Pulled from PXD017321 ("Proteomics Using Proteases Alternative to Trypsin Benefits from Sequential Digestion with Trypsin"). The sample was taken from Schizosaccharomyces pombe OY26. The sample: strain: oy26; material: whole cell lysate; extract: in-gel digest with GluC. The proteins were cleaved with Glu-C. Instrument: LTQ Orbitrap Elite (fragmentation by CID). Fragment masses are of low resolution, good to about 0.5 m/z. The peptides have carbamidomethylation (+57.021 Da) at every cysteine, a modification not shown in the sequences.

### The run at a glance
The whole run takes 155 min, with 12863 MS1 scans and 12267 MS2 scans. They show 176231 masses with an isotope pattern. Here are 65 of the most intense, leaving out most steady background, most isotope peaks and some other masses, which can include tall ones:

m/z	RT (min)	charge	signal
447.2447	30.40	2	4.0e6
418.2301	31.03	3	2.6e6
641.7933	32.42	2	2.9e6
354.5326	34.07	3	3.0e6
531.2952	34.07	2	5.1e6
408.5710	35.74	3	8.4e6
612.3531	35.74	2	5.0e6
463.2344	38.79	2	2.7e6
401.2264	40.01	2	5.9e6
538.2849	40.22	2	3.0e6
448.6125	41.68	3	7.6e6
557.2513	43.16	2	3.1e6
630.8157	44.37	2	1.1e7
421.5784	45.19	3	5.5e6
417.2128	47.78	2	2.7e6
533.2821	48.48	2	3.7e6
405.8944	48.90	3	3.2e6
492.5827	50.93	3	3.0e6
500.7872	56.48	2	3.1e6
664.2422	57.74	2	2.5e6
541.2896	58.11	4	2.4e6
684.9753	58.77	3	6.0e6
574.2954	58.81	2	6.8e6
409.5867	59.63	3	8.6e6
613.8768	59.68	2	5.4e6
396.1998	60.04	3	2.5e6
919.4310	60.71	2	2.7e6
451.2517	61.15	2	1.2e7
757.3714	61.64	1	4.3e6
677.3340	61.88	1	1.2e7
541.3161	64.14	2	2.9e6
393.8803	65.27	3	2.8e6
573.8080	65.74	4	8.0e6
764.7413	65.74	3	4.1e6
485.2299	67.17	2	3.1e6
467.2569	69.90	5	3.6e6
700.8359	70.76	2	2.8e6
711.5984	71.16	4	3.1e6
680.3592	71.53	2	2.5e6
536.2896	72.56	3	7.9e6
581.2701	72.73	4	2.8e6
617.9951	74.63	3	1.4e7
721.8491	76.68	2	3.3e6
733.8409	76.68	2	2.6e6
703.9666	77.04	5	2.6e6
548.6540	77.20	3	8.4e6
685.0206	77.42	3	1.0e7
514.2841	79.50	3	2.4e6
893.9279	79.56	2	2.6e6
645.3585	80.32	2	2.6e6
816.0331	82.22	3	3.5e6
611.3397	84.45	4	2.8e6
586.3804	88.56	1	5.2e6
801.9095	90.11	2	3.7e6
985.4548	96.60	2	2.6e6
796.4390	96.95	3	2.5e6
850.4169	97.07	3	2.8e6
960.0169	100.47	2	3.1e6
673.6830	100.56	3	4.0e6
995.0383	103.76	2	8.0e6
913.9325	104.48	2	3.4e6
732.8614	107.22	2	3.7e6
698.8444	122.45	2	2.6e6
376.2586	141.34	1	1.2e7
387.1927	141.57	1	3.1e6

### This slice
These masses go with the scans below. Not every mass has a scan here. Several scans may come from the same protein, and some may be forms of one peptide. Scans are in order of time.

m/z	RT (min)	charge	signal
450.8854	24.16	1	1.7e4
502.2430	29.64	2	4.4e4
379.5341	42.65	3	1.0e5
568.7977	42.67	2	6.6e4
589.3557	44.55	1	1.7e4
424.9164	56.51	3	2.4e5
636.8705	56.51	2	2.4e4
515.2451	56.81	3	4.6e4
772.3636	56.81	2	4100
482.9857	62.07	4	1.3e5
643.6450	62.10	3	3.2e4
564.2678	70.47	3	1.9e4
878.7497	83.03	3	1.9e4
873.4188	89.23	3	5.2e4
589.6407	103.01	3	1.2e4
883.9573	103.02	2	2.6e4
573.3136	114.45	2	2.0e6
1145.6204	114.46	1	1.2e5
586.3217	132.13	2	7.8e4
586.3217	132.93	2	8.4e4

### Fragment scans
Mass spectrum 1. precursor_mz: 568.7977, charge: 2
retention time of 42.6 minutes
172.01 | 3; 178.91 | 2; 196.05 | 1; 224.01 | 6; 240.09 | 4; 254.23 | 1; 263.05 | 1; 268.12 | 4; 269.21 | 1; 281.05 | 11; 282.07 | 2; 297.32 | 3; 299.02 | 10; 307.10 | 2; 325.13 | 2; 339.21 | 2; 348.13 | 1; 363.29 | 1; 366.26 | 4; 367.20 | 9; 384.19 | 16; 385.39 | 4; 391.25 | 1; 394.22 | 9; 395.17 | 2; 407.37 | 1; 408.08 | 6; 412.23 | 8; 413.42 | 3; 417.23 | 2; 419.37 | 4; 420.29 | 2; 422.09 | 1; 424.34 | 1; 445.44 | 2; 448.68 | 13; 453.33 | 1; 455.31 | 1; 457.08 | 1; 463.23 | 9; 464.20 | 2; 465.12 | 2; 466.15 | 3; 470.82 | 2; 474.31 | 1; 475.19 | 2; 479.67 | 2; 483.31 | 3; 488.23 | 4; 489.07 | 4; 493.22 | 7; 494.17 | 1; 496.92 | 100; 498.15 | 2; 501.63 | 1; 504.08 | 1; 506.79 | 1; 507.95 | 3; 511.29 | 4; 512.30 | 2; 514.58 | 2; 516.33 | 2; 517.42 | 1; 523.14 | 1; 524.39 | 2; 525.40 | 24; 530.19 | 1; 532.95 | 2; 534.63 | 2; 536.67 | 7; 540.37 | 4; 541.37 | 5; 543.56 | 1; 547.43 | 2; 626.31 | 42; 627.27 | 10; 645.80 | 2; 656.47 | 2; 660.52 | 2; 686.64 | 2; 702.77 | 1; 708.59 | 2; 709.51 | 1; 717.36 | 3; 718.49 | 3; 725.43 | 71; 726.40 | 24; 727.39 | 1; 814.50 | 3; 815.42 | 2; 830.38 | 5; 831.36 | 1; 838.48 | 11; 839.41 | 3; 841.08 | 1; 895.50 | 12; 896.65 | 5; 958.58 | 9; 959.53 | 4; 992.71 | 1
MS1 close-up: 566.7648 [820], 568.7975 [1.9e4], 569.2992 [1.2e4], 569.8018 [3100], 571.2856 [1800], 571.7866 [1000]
Marked peaks:
178.91 → y1+
463.23 → y3+
626.31 → y4+
725.43 → y5+
838.48 → y6+
895.50 → y7+
448.68 → y7++
496.92 → y8++
525.40 → y9++
299.02 → b4+
412.23 → b5+
511.29 → b6+
830.38 → b8+
958.58 → b9+
224.01 → b3-H2O+
281.05 → b4-H2O+
394.22 → b5-H2O+
493.22 → b6-H2O+
384.19 → a5+
483.31 → a6+
395.17 → b5-H2O+ isotope
413.42 → b5+ isotope
464.20 → y3+ isotope
494.17 → b6-H2O+ isotope
512.30 → b6+ isotope
627.27 → y4+ isotope
726.40 → y5+ isotope
831.36 → b8+ isotope
839.41 → y6+ isotope
896.65 → y7+ isotope
959.53 → b9+ isotope
Possible peptides:
#1 SGPGIVYRKC: 0.99

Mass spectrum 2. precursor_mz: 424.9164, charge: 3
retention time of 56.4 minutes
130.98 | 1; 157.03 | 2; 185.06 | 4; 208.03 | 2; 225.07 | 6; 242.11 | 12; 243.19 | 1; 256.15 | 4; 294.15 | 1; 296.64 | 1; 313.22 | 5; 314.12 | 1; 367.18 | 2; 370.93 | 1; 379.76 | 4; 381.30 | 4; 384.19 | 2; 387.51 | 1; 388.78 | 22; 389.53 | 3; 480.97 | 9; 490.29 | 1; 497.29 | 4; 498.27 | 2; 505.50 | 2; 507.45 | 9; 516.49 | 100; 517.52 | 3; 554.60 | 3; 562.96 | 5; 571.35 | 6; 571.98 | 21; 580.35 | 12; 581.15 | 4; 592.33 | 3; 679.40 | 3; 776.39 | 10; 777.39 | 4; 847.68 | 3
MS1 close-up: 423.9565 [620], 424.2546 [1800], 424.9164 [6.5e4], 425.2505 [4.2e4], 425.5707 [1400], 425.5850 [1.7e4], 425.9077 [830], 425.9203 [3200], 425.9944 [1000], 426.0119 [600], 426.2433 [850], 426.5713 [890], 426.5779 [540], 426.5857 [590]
Marked peaks:
592.33 → y5+
679.40 → y6+
776.39 → y7+
388.78 → y7++
480.97 → y9++
516.49 → y10++
580.35 → y11++
242.11 → b2+
313.22 → b3+
497.29 → b5+
379.76 → y7-H2O++
507.45 → y10-H2O++
571.35 → y11-H2O++
225.07 → b2-NH3+
777.39 → y7+ isotope
Possible peptides:
#1 IQALAPSSMKVK: 0.99

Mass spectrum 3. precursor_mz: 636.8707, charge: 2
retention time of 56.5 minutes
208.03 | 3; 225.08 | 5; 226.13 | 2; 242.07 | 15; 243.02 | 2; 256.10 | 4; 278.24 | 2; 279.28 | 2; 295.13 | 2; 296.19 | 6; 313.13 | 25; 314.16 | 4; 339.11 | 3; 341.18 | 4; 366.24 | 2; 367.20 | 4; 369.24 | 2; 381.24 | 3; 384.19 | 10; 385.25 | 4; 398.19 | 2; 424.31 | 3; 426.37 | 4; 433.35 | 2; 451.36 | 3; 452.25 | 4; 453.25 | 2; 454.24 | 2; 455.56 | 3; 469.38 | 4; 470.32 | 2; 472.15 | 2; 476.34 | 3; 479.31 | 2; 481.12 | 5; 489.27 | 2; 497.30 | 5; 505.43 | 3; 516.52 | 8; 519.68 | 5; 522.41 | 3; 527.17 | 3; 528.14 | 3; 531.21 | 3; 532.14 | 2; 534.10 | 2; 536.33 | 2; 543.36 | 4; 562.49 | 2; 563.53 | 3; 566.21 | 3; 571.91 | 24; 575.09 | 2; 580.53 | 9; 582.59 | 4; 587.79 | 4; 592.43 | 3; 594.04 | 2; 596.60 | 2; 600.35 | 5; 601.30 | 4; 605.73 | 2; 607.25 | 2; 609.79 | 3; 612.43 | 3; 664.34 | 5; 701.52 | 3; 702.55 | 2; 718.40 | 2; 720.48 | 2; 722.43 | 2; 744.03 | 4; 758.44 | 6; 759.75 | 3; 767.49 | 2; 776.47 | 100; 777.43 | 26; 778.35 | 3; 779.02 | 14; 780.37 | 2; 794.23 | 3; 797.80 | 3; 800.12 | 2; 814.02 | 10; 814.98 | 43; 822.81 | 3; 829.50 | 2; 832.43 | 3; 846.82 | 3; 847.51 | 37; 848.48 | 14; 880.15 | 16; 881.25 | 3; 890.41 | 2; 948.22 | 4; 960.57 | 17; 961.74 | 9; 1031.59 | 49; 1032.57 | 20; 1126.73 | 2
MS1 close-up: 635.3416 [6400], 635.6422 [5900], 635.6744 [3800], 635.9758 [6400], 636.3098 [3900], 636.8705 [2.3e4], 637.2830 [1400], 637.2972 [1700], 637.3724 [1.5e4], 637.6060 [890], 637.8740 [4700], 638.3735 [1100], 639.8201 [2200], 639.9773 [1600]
Same neutral mass as scan 2, in a different charge state and at about the same time. The peaks in common include that scan's b2+, b3+, b5+, y5+, y7+, y10++ and y11++.
Marked peaks:
592.43 → y5+
776.47 → y7+
847.51 → y8+
960.57 → y9+
1031.59 → y10+
516.52 → y10++
580.53 → y11++
242.07 → b2+
313.13 → b3+
426.37 → b4+
497.30 → b5+
1126.73 → b11+
758.44 → y7-H2O+
829.50 → y8-H2O+
225.08 → b2-NH3+
295.13 → b3-H2O+
296.19 → b3-NH3+
479.31 → b5-H2O+
664.34 → b7-NH3+
398.19 → a4+
469.38 → a5+
777.43 → y7+ isotope
848.48 → y8+ isotope
961.74 → y9+ isotope
1032.57 → y10+ isotope
Possible peptides:
#1 IQALAPSSMKVK: 0.99

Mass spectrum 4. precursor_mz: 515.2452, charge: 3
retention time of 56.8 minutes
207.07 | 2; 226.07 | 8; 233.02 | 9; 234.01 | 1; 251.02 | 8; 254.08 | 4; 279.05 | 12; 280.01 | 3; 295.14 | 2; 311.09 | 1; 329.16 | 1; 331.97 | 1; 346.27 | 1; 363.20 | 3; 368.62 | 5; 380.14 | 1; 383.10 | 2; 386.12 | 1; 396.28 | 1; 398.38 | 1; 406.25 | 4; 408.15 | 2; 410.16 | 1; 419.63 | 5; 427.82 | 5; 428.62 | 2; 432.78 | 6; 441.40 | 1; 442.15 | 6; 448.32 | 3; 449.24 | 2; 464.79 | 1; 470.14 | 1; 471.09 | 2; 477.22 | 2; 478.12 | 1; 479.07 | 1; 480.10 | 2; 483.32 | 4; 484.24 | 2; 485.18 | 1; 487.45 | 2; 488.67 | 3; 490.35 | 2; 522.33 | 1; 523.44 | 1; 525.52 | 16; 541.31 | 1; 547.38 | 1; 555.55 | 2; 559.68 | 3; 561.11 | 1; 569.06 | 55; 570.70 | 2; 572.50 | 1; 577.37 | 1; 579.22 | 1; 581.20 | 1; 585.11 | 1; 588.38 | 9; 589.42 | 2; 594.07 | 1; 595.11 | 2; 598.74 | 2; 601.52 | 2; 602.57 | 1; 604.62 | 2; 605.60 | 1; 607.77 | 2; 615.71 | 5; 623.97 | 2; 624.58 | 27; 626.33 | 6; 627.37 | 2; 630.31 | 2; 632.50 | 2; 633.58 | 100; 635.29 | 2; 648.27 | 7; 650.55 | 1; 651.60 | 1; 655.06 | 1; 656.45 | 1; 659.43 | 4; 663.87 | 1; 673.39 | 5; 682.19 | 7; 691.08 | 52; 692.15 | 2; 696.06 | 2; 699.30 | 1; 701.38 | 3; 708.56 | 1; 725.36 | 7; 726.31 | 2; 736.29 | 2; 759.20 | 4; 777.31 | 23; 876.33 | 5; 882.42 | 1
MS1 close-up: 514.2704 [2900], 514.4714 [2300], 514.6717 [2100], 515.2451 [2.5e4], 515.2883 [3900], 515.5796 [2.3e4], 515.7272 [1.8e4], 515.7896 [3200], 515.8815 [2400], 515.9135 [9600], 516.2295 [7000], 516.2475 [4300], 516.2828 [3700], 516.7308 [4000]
Relative to scan 1, the neutral mass is about 407.13 Da heavier. Shared peaks include scan 1's y4+, y5+, y7++ and y9++.
Marked peaks:
626.33 → y4+
725.36 → y5+
419.63 → y6++
448.32 → y7++
525.52 → y9++
569.06 → y10++
633.58 → y11++
691.08 → y12++
279.05 → b2+
408.15 → b3+
624.58 → y11-H2O++
251.02 → a2+
627.37 → y4+ isotope
726.31 → y5+ isotope
Possible peptides:
#1 YDESGPGIVYRKC: 0.99

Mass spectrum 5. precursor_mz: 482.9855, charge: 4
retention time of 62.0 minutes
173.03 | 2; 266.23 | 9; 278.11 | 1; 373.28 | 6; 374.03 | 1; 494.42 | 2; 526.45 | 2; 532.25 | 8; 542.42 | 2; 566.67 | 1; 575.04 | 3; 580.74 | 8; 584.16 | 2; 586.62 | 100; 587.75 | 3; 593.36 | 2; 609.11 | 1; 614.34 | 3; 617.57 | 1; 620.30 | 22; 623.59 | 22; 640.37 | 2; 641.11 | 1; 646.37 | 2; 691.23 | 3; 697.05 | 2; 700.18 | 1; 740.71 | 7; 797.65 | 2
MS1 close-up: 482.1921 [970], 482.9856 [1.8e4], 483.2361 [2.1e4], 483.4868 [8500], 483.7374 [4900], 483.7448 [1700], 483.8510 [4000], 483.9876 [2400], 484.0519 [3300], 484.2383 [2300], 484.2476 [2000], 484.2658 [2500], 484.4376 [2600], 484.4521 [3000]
Marked peaks:
266.23 → y4++
373.28 → y6++
575.04 → y9++
640.37 → y10++
740.71 → y12++
797.65 → y13++
532.25 → y13+++
586.62 → y14+++
620.30 → y15+++
Possible peptides:
#1 ATYNSIMKCDVDIRKD: 0.99

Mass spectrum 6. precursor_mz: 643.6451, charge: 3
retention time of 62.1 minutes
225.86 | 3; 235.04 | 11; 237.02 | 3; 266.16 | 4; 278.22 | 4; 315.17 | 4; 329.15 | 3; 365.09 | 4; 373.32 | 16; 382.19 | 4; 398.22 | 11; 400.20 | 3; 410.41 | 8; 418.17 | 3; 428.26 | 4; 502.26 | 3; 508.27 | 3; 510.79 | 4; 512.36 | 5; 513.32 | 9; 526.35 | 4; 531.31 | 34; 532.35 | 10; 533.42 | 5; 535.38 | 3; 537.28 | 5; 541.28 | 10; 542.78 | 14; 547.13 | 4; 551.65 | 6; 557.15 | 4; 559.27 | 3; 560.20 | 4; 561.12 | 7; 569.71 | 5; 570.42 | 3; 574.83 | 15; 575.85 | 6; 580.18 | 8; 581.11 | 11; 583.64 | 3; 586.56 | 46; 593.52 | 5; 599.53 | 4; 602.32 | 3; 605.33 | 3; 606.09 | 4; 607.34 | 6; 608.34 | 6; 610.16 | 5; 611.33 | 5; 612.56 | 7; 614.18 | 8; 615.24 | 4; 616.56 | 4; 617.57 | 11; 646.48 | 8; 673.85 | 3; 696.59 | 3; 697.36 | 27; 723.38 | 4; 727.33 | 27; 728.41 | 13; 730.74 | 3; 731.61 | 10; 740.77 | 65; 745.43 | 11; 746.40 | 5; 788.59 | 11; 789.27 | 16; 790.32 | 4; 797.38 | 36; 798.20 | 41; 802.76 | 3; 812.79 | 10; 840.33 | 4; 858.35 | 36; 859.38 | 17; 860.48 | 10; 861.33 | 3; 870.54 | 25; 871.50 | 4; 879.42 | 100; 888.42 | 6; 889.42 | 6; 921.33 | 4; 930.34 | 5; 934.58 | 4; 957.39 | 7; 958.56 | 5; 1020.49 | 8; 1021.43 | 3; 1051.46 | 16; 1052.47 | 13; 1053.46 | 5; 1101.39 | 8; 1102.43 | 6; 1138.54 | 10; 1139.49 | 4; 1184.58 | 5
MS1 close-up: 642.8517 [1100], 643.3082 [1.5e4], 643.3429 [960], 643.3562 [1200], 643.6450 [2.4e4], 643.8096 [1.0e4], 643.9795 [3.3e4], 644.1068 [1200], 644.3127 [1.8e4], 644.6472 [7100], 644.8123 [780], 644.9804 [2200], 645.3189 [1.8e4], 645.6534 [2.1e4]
The same neutral mass as scan 5, in a different charge state and at about the same time. Shared peaks include scan 5's y6++, y9++, y12++, y13++ and y14+++.
Marked peaks:
418.17 → y3+
531.31 → y4+
646.48 → y5+
745.43 → y6+
373.32 → y6++
1020.49 → y8+
510.79 → y8++
574.83 → y9++
740.77 → y12++
797.38 → y13++
879.42 → y14++
586.56 → y14+++
537.28 → b5+
1184.58 → b10+
513.32 → y4-H2O+
727.33 → y6-H2O+
788.59 → y13-H2O++
1051.46 → b9-H2O+
532.35 → y4+ isotope
728.41 → y6-H2O+ isotope
746.40 → y6+ isotope
1021.43 → y8+ isotope
1052.47 → b9-H2O+ isotope
Possible peptides:
#1 ATYNSIMKCDVDIRKD: 0.99

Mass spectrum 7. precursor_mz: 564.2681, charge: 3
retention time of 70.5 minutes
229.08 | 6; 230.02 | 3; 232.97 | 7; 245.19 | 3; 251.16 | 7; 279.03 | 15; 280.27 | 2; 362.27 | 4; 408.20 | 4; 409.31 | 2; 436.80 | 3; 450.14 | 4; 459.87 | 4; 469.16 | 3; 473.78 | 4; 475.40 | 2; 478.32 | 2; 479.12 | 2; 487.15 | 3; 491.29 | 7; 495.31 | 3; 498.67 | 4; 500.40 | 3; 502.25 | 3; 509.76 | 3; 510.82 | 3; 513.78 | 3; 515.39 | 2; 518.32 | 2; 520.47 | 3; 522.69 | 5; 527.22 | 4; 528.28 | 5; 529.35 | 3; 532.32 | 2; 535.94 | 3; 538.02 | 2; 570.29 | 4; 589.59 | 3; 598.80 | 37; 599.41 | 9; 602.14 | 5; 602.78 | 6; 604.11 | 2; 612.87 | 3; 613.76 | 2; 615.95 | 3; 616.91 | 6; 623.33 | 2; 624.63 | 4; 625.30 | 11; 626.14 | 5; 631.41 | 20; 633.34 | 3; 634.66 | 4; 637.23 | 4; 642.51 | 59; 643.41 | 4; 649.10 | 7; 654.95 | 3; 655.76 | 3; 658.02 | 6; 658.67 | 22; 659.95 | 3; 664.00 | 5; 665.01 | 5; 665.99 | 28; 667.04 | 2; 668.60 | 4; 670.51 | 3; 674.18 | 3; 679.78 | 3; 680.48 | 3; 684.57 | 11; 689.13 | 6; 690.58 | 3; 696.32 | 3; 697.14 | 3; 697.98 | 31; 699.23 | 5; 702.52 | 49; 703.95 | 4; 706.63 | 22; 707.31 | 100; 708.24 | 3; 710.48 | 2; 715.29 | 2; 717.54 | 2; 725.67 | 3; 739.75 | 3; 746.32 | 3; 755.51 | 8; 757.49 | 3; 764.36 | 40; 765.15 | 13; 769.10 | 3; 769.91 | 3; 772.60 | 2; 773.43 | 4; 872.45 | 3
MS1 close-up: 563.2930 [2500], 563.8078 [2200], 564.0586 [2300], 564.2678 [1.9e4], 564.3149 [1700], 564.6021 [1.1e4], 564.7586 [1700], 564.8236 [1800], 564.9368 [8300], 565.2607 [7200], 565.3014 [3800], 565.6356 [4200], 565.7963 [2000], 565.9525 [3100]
Relative to scan 4, this peptide measures about 147.07 Da heavier. Recurring here: that scan's b2+. Shifted by that mass, divided by the ion's charge: scan 4's y5+ to 872.45 (y6+ here), y9++ to 598.80 (y10++ here), y10++ to 642.51 (y11++ here), y11++ to 707.31 (y12++ here), y12++ to 764.36 (y13++ here).
Marked peaks:
872.45 → y6+
598.80 → y10++
642.51 → y11++
707.31 → y12++
764.36 → y13++
279.03 → b2+
649.10 → b6+
697.98 → y12-H2O++
755.51 → y13-H2O++ or y5-H2O+
Possible peptides:
#1 YDESGPGIVYRKCF: 0.99

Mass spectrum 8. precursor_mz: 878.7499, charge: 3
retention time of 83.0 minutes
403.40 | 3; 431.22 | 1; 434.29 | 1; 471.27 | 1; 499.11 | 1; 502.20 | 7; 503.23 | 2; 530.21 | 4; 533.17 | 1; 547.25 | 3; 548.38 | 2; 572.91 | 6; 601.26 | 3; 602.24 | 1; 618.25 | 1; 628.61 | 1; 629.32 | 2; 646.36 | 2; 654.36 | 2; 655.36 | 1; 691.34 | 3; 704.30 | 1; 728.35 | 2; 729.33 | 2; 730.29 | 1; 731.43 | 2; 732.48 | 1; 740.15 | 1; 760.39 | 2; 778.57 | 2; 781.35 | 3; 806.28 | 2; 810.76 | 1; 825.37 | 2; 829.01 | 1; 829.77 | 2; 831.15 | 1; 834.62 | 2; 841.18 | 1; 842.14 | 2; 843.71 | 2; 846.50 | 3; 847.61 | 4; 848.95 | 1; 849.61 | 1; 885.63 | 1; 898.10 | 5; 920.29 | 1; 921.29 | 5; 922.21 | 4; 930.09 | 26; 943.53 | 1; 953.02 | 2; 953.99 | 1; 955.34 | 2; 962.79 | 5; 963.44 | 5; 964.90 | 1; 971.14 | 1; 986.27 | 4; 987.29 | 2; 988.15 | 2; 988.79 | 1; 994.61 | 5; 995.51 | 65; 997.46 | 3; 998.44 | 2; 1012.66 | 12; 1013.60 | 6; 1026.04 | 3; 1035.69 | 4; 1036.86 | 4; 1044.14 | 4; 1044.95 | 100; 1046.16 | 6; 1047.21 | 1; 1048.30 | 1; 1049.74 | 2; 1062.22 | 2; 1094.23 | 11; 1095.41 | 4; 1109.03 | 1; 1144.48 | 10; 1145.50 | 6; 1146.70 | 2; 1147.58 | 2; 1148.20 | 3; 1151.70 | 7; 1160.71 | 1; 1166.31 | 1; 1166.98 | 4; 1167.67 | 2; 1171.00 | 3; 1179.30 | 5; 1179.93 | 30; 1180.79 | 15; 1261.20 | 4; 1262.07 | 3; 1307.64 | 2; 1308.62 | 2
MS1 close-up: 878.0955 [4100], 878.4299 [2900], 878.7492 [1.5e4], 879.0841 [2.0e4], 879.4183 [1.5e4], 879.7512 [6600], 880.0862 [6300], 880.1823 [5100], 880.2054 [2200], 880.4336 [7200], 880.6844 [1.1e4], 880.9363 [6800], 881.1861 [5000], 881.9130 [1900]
Marked peaks:
691.34 → y5+
1144.48 → y10+
778.57 → y13++
1044.95 → y19++
1094.23 → y20++
1261.20 → y23++
547.25 → b5+
921.29 → b9+
530.21 → b5-NH3+
1179.93 → b22++ or y22++
1145.50 → y10+ isotope
Possible peptides:
#1 LYGNVVMSGGTTM[Oxidation]YPGIADRMQKE: 0.95

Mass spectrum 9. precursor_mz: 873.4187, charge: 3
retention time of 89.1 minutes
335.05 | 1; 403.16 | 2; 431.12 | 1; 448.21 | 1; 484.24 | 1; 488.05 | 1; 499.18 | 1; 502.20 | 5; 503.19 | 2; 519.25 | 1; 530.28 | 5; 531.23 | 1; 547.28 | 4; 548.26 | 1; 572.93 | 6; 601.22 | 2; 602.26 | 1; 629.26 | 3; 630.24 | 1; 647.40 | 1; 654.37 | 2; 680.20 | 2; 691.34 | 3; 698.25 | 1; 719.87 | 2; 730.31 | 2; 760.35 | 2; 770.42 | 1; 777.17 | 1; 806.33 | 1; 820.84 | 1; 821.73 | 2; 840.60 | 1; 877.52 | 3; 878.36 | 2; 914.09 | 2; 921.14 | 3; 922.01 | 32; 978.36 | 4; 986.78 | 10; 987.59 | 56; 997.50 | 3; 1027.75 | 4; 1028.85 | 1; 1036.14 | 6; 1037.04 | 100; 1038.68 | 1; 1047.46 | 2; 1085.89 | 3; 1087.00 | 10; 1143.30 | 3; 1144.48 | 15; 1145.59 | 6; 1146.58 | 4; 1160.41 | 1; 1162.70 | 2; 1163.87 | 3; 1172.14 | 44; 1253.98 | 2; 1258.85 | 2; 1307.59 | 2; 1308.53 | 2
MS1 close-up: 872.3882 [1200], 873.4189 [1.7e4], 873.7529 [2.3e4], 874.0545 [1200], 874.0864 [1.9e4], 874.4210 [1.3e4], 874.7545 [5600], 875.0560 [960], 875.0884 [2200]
Compared with scan 8, the neutral mass is about 15.99 Da lighter. The peaks in common include that scan's b5+, y5+ and y10+. Moved by the same mass, divided by the ion's charge: scan 8's y20++ to 1085.89.
Marked peaks:
691.34 → y5+
877.52 → y7+
1047.46 → y9+
1144.48 → y10+
572.93 → y10++
1307.59 → y11+
986.78 → y18++
1085.89 → y20++
1143.30 → y21++
547.28 → b5+
978.36 → b10+
530.28 → b5-NH3+
629.26 → b6-NH3+
531.23 → b5-NH3+ isotope
548.26 → b5+ isotope
630.24 → b6-NH3+ isotope
878.36 → y7+ isotope
1145.59 → y10+ isotope
1308.53 → y11+ isotope
Possible peptides:
#1 LYGNVVMSGGTTMYPGIADRMQKE: 0.99

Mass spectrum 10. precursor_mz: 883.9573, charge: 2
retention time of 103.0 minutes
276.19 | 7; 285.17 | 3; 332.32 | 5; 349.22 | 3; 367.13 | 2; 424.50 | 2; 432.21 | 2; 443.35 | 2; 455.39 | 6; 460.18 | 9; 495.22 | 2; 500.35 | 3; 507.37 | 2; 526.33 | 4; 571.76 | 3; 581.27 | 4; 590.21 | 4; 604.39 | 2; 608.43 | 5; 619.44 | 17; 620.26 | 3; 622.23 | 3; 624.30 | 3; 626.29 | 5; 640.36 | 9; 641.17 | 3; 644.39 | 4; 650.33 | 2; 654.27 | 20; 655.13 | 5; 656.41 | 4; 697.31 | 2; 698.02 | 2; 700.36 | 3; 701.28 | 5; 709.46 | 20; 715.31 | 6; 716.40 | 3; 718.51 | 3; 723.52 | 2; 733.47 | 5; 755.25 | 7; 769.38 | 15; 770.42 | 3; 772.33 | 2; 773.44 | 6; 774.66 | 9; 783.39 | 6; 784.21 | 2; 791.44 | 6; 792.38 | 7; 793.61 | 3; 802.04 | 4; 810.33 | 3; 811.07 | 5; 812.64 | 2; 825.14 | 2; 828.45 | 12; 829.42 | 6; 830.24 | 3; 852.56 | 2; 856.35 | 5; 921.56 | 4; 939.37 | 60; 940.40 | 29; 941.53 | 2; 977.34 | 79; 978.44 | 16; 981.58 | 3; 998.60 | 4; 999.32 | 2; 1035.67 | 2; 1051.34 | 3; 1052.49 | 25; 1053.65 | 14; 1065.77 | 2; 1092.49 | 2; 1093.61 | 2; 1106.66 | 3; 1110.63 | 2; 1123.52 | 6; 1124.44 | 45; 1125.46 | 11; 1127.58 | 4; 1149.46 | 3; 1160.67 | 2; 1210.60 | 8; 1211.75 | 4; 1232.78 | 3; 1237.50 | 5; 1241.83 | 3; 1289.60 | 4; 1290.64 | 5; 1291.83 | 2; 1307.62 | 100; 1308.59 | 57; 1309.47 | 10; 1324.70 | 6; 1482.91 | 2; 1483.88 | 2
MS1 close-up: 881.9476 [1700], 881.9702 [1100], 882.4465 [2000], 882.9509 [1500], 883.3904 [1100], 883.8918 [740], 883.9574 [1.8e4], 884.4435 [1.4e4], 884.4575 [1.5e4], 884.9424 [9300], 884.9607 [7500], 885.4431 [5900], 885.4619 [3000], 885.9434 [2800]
Marked peaks:
285.17 → y2+
526.33 → y5+
640.36 → y6+
769.38 → y7+
939.37 → y9+
1052.49 → y10+
1123.52 → y11+
1210.60 → y12+
1307.62 → y13+
654.27 → y13++
332.32 → b3+
460.18 → b4+
644.39 → b6+
715.31 → b7+
828.45 → b8+
998.60 → b10+
1127.58 → b11+
1482.91 → b15+
622.23 → y6-H2O+
1289.60 → y13-H2O+
1290.64 → y13-NH3+
709.46 → y14-H2O++
626.29 → b6-H2O+
697.31 → b7-H2O+
981.58 → b10-NH3+
1110.63 → b11-NH3+
432.21 → a4+
641.17 → y6+ isotope
716.40 → b7+ isotope
770.42 → y7+ isotope
829.42 → b8+ isotope
940.40 → y9+ isotope
1053.65 → y10+ isotope
1211.75 → y12+ isotope
1291.83 → y13-NH3+ isotope
1308.59 → y13+ isotope
1483.88 → b15+ isotope
Possible peptides:
#1 ALFQPSALGLENAGIHE: 0.99

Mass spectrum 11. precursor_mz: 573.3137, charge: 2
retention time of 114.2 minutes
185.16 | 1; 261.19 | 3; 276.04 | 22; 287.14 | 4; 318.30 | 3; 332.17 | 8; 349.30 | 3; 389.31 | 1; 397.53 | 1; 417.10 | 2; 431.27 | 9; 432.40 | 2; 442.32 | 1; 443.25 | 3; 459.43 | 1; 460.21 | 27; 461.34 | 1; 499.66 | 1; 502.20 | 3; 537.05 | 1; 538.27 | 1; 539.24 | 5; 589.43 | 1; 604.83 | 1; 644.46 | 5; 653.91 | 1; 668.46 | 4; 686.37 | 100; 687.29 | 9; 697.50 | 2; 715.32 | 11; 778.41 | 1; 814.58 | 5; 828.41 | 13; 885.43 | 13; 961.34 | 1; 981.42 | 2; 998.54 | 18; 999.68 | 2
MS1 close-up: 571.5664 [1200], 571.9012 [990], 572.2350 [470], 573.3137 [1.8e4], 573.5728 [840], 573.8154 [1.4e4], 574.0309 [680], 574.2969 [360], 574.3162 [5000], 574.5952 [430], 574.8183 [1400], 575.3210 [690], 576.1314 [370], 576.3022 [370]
Relative to scan 10, this peptide measures about 621.29 Da lighter. The peaks in common include that scan's b3+, b4+, b6+, b7+, b8+ and b10+. Moved by the same mass: that scan's y9+ to 318.30 (y3+ here), y10+ to 431.27 (y4+ here), y11+ to 502.20 (y5+ here), y13+ to 686.37 (y7+ here).
Marked peaks:
261.19 → y2+
318.30 → y3+
431.27 → y4+
502.20 → y5+
686.37 → y7+
814.58 → y8+
332.17 → b3+
460.21 → b4+
644.46 → b6+
715.32 → b7+
828.41 → b8+
885.43 → b9+
998.54 → b10+
668.46 → y7-H2O+
443.25 → b4-NH3+
539.24 → b5-H2O+
432.40 → y4+ isotope
461.34 → b4+ isotope
687.29 → y7+ isotope
999.68 → b10+ isotope
Possible peptides:
#1 ALFQPSALGLE: 0.99

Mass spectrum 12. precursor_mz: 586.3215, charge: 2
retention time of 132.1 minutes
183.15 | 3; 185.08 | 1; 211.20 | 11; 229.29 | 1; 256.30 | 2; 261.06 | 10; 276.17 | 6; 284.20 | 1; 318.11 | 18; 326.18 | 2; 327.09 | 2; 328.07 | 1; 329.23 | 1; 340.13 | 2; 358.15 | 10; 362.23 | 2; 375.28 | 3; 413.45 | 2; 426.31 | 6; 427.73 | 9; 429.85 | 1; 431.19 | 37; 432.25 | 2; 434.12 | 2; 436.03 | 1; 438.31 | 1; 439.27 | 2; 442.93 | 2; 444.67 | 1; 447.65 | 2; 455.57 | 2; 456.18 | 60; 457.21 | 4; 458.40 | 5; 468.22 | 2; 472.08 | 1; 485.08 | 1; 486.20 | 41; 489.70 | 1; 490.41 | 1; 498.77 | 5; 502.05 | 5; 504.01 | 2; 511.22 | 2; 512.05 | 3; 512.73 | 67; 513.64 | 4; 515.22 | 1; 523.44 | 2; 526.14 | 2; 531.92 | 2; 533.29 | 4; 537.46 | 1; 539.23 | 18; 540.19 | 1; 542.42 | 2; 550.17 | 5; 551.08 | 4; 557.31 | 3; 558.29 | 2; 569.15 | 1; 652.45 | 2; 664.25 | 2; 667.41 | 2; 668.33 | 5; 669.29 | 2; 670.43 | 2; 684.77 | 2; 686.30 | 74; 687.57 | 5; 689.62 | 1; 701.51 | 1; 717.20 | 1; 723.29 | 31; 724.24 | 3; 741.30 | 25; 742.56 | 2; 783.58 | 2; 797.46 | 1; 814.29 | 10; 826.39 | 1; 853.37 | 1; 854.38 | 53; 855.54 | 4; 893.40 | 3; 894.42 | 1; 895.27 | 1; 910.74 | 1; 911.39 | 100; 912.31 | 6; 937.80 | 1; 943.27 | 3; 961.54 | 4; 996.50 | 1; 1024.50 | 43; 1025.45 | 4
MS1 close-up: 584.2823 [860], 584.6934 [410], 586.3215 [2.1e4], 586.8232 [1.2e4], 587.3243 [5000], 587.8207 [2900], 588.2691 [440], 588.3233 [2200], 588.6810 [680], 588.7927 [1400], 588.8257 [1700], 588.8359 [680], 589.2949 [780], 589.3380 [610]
Against scan 11, this peptide measures about 26.02 Da heavier. Recurring here: that scan's y2+, y3+, y4+, y7+ and y8+. Shifted by that mass: scan 11's b3+ to 358.15, b4+ to 486.20, b7+ to 741.30, b8+ to 854.38, b9+ to 911.39.
Marked peaks:
261.06 → y2+
318.11 → y3+
431.19 → y4+
686.30 → y7+
814.29 → y8+
961.54 → y9+
211.20 → b2+
358.15 → b3+
486.20 → b4+
741.30 → b7+
854.38 → b8+
911.39 → b9+
1024.50 → b10+
668.33 → y7-H2O+
340.13 → b3-H2O+
723.29 → b7-H2O+
893.40 → b9-H2O+
183.15 → a2+
432.25 → y4+ isotope
669.29 → y7-H2O+ isotope
855.54 → b8+ isotope
912.31 → b9+ isotope
1025.45 → b10+ isotope
Possible peptides:
#1 [Delta:H(2)C(2)]-ALFQPSALGLE: 0.80

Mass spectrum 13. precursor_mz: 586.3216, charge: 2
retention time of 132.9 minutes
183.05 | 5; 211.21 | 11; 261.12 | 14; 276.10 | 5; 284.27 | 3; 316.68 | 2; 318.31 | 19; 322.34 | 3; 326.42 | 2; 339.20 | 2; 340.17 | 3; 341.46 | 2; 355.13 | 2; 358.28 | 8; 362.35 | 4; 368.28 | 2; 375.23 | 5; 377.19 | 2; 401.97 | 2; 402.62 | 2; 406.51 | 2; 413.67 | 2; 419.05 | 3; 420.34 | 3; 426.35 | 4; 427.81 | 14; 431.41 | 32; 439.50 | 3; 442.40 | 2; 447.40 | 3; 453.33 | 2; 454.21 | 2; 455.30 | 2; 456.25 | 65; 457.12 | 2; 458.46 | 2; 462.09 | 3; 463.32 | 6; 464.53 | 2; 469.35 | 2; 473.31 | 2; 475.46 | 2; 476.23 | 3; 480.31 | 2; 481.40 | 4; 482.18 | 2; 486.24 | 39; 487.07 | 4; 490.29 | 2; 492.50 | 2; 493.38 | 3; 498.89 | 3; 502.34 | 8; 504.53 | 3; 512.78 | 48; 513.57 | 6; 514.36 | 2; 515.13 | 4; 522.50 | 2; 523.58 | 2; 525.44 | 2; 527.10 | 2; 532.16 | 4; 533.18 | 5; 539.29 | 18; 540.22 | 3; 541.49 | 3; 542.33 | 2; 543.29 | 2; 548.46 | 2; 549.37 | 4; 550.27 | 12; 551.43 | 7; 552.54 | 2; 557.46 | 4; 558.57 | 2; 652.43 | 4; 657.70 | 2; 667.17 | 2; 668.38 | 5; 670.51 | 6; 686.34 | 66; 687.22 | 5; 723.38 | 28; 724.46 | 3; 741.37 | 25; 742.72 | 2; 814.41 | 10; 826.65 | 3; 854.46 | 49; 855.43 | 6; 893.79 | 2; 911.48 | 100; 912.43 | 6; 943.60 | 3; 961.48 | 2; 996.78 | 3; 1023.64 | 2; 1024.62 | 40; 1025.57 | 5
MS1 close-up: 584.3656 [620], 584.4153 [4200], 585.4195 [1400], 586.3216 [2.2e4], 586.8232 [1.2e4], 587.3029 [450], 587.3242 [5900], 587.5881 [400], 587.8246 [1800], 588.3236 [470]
Compared with scan 11, this peptide measures about 26.02 Da heavier. Shared peaks include scan 11's y2+, y3+, y4+, y5+, y7+ and y8+. Shifted by that mass: that scan's b3+ to 358.28, b4+ to 486.24, b6+ to 670.51, b7+ to 741.37, b8+ to 854.46.
Marked peaks:
261.12 → y2+
318.31 → y3+
431.41 → y4+
502.34 → y5+
686.34 → y7+
814.41 → y8+
211.21 → b2+
358.28 → b3+
486.24 → b4+
670.51 → b6+
741.37 → b7+
854.46 → b8+
911.48 → b9+
1024.62 → b10+
668.38 → y7-H2O+
340.17 → b3-H2O+
652.43 → b6-H2O+
723.38 → b7-H2O+
487.07 → b4+ isotope
687.22 → y7+ isotope
855.43 → b8+ isotope
912.43 → b9+ isotope
1025.57 → b10+ isotope
Possible peptides:
#1 [Delta:H(2)C(2)]-ALFQPSALGLE: 0.80

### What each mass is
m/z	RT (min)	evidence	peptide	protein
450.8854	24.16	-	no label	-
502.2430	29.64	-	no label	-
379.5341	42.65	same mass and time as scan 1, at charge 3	SGPGIVYRKC	act1
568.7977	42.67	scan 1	SGPGIVYRKC	act1
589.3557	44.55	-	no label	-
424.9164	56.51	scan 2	IQALAPSSMKVK	act1
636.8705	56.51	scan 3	IQALAPSSMKVK	act1
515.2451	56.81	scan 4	YDESGPGIVYRKC	act1
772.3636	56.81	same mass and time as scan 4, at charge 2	YDESGPGIVYRKC	act1
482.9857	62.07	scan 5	ATYNSIMKCDVDIRKD	act1
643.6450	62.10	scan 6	ATYNSIMKCDVDIRKD	act1
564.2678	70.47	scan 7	YDESGPGIVYRKCF	act1
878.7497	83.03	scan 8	LYGNVVMSGGTTM[Oxidation]YPGIADRMQKE	act1
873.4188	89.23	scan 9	LYGNVVMSGGTTMYPGIADRMQKE	act1
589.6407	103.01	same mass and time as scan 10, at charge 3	ALFQPSALGLENAGIHE	act1
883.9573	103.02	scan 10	ALFQPSALGLENAGIHE	act1
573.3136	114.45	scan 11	ALFQPSALGLE	act1
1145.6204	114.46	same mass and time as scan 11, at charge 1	ALFQPSALGLE	act1
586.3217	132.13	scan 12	[Delta:H(2)C(2)]-ALFQPSALGLE (uncertain)	act1, if the peptide is right
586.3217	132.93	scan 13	[Delta:H(2)C(2)]-ALFQPSALGLE (uncertain)	act1, if the peptide is right

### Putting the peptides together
- Scans 1, 2, 3, 4, 5, 6, 7, 8, 9, 10 and 11: 8 peptides of Actin (act1, P10989). These scans cover residues 260-328 and 362-375 of its 375 residues. Scans 12 and 13 may belong here too.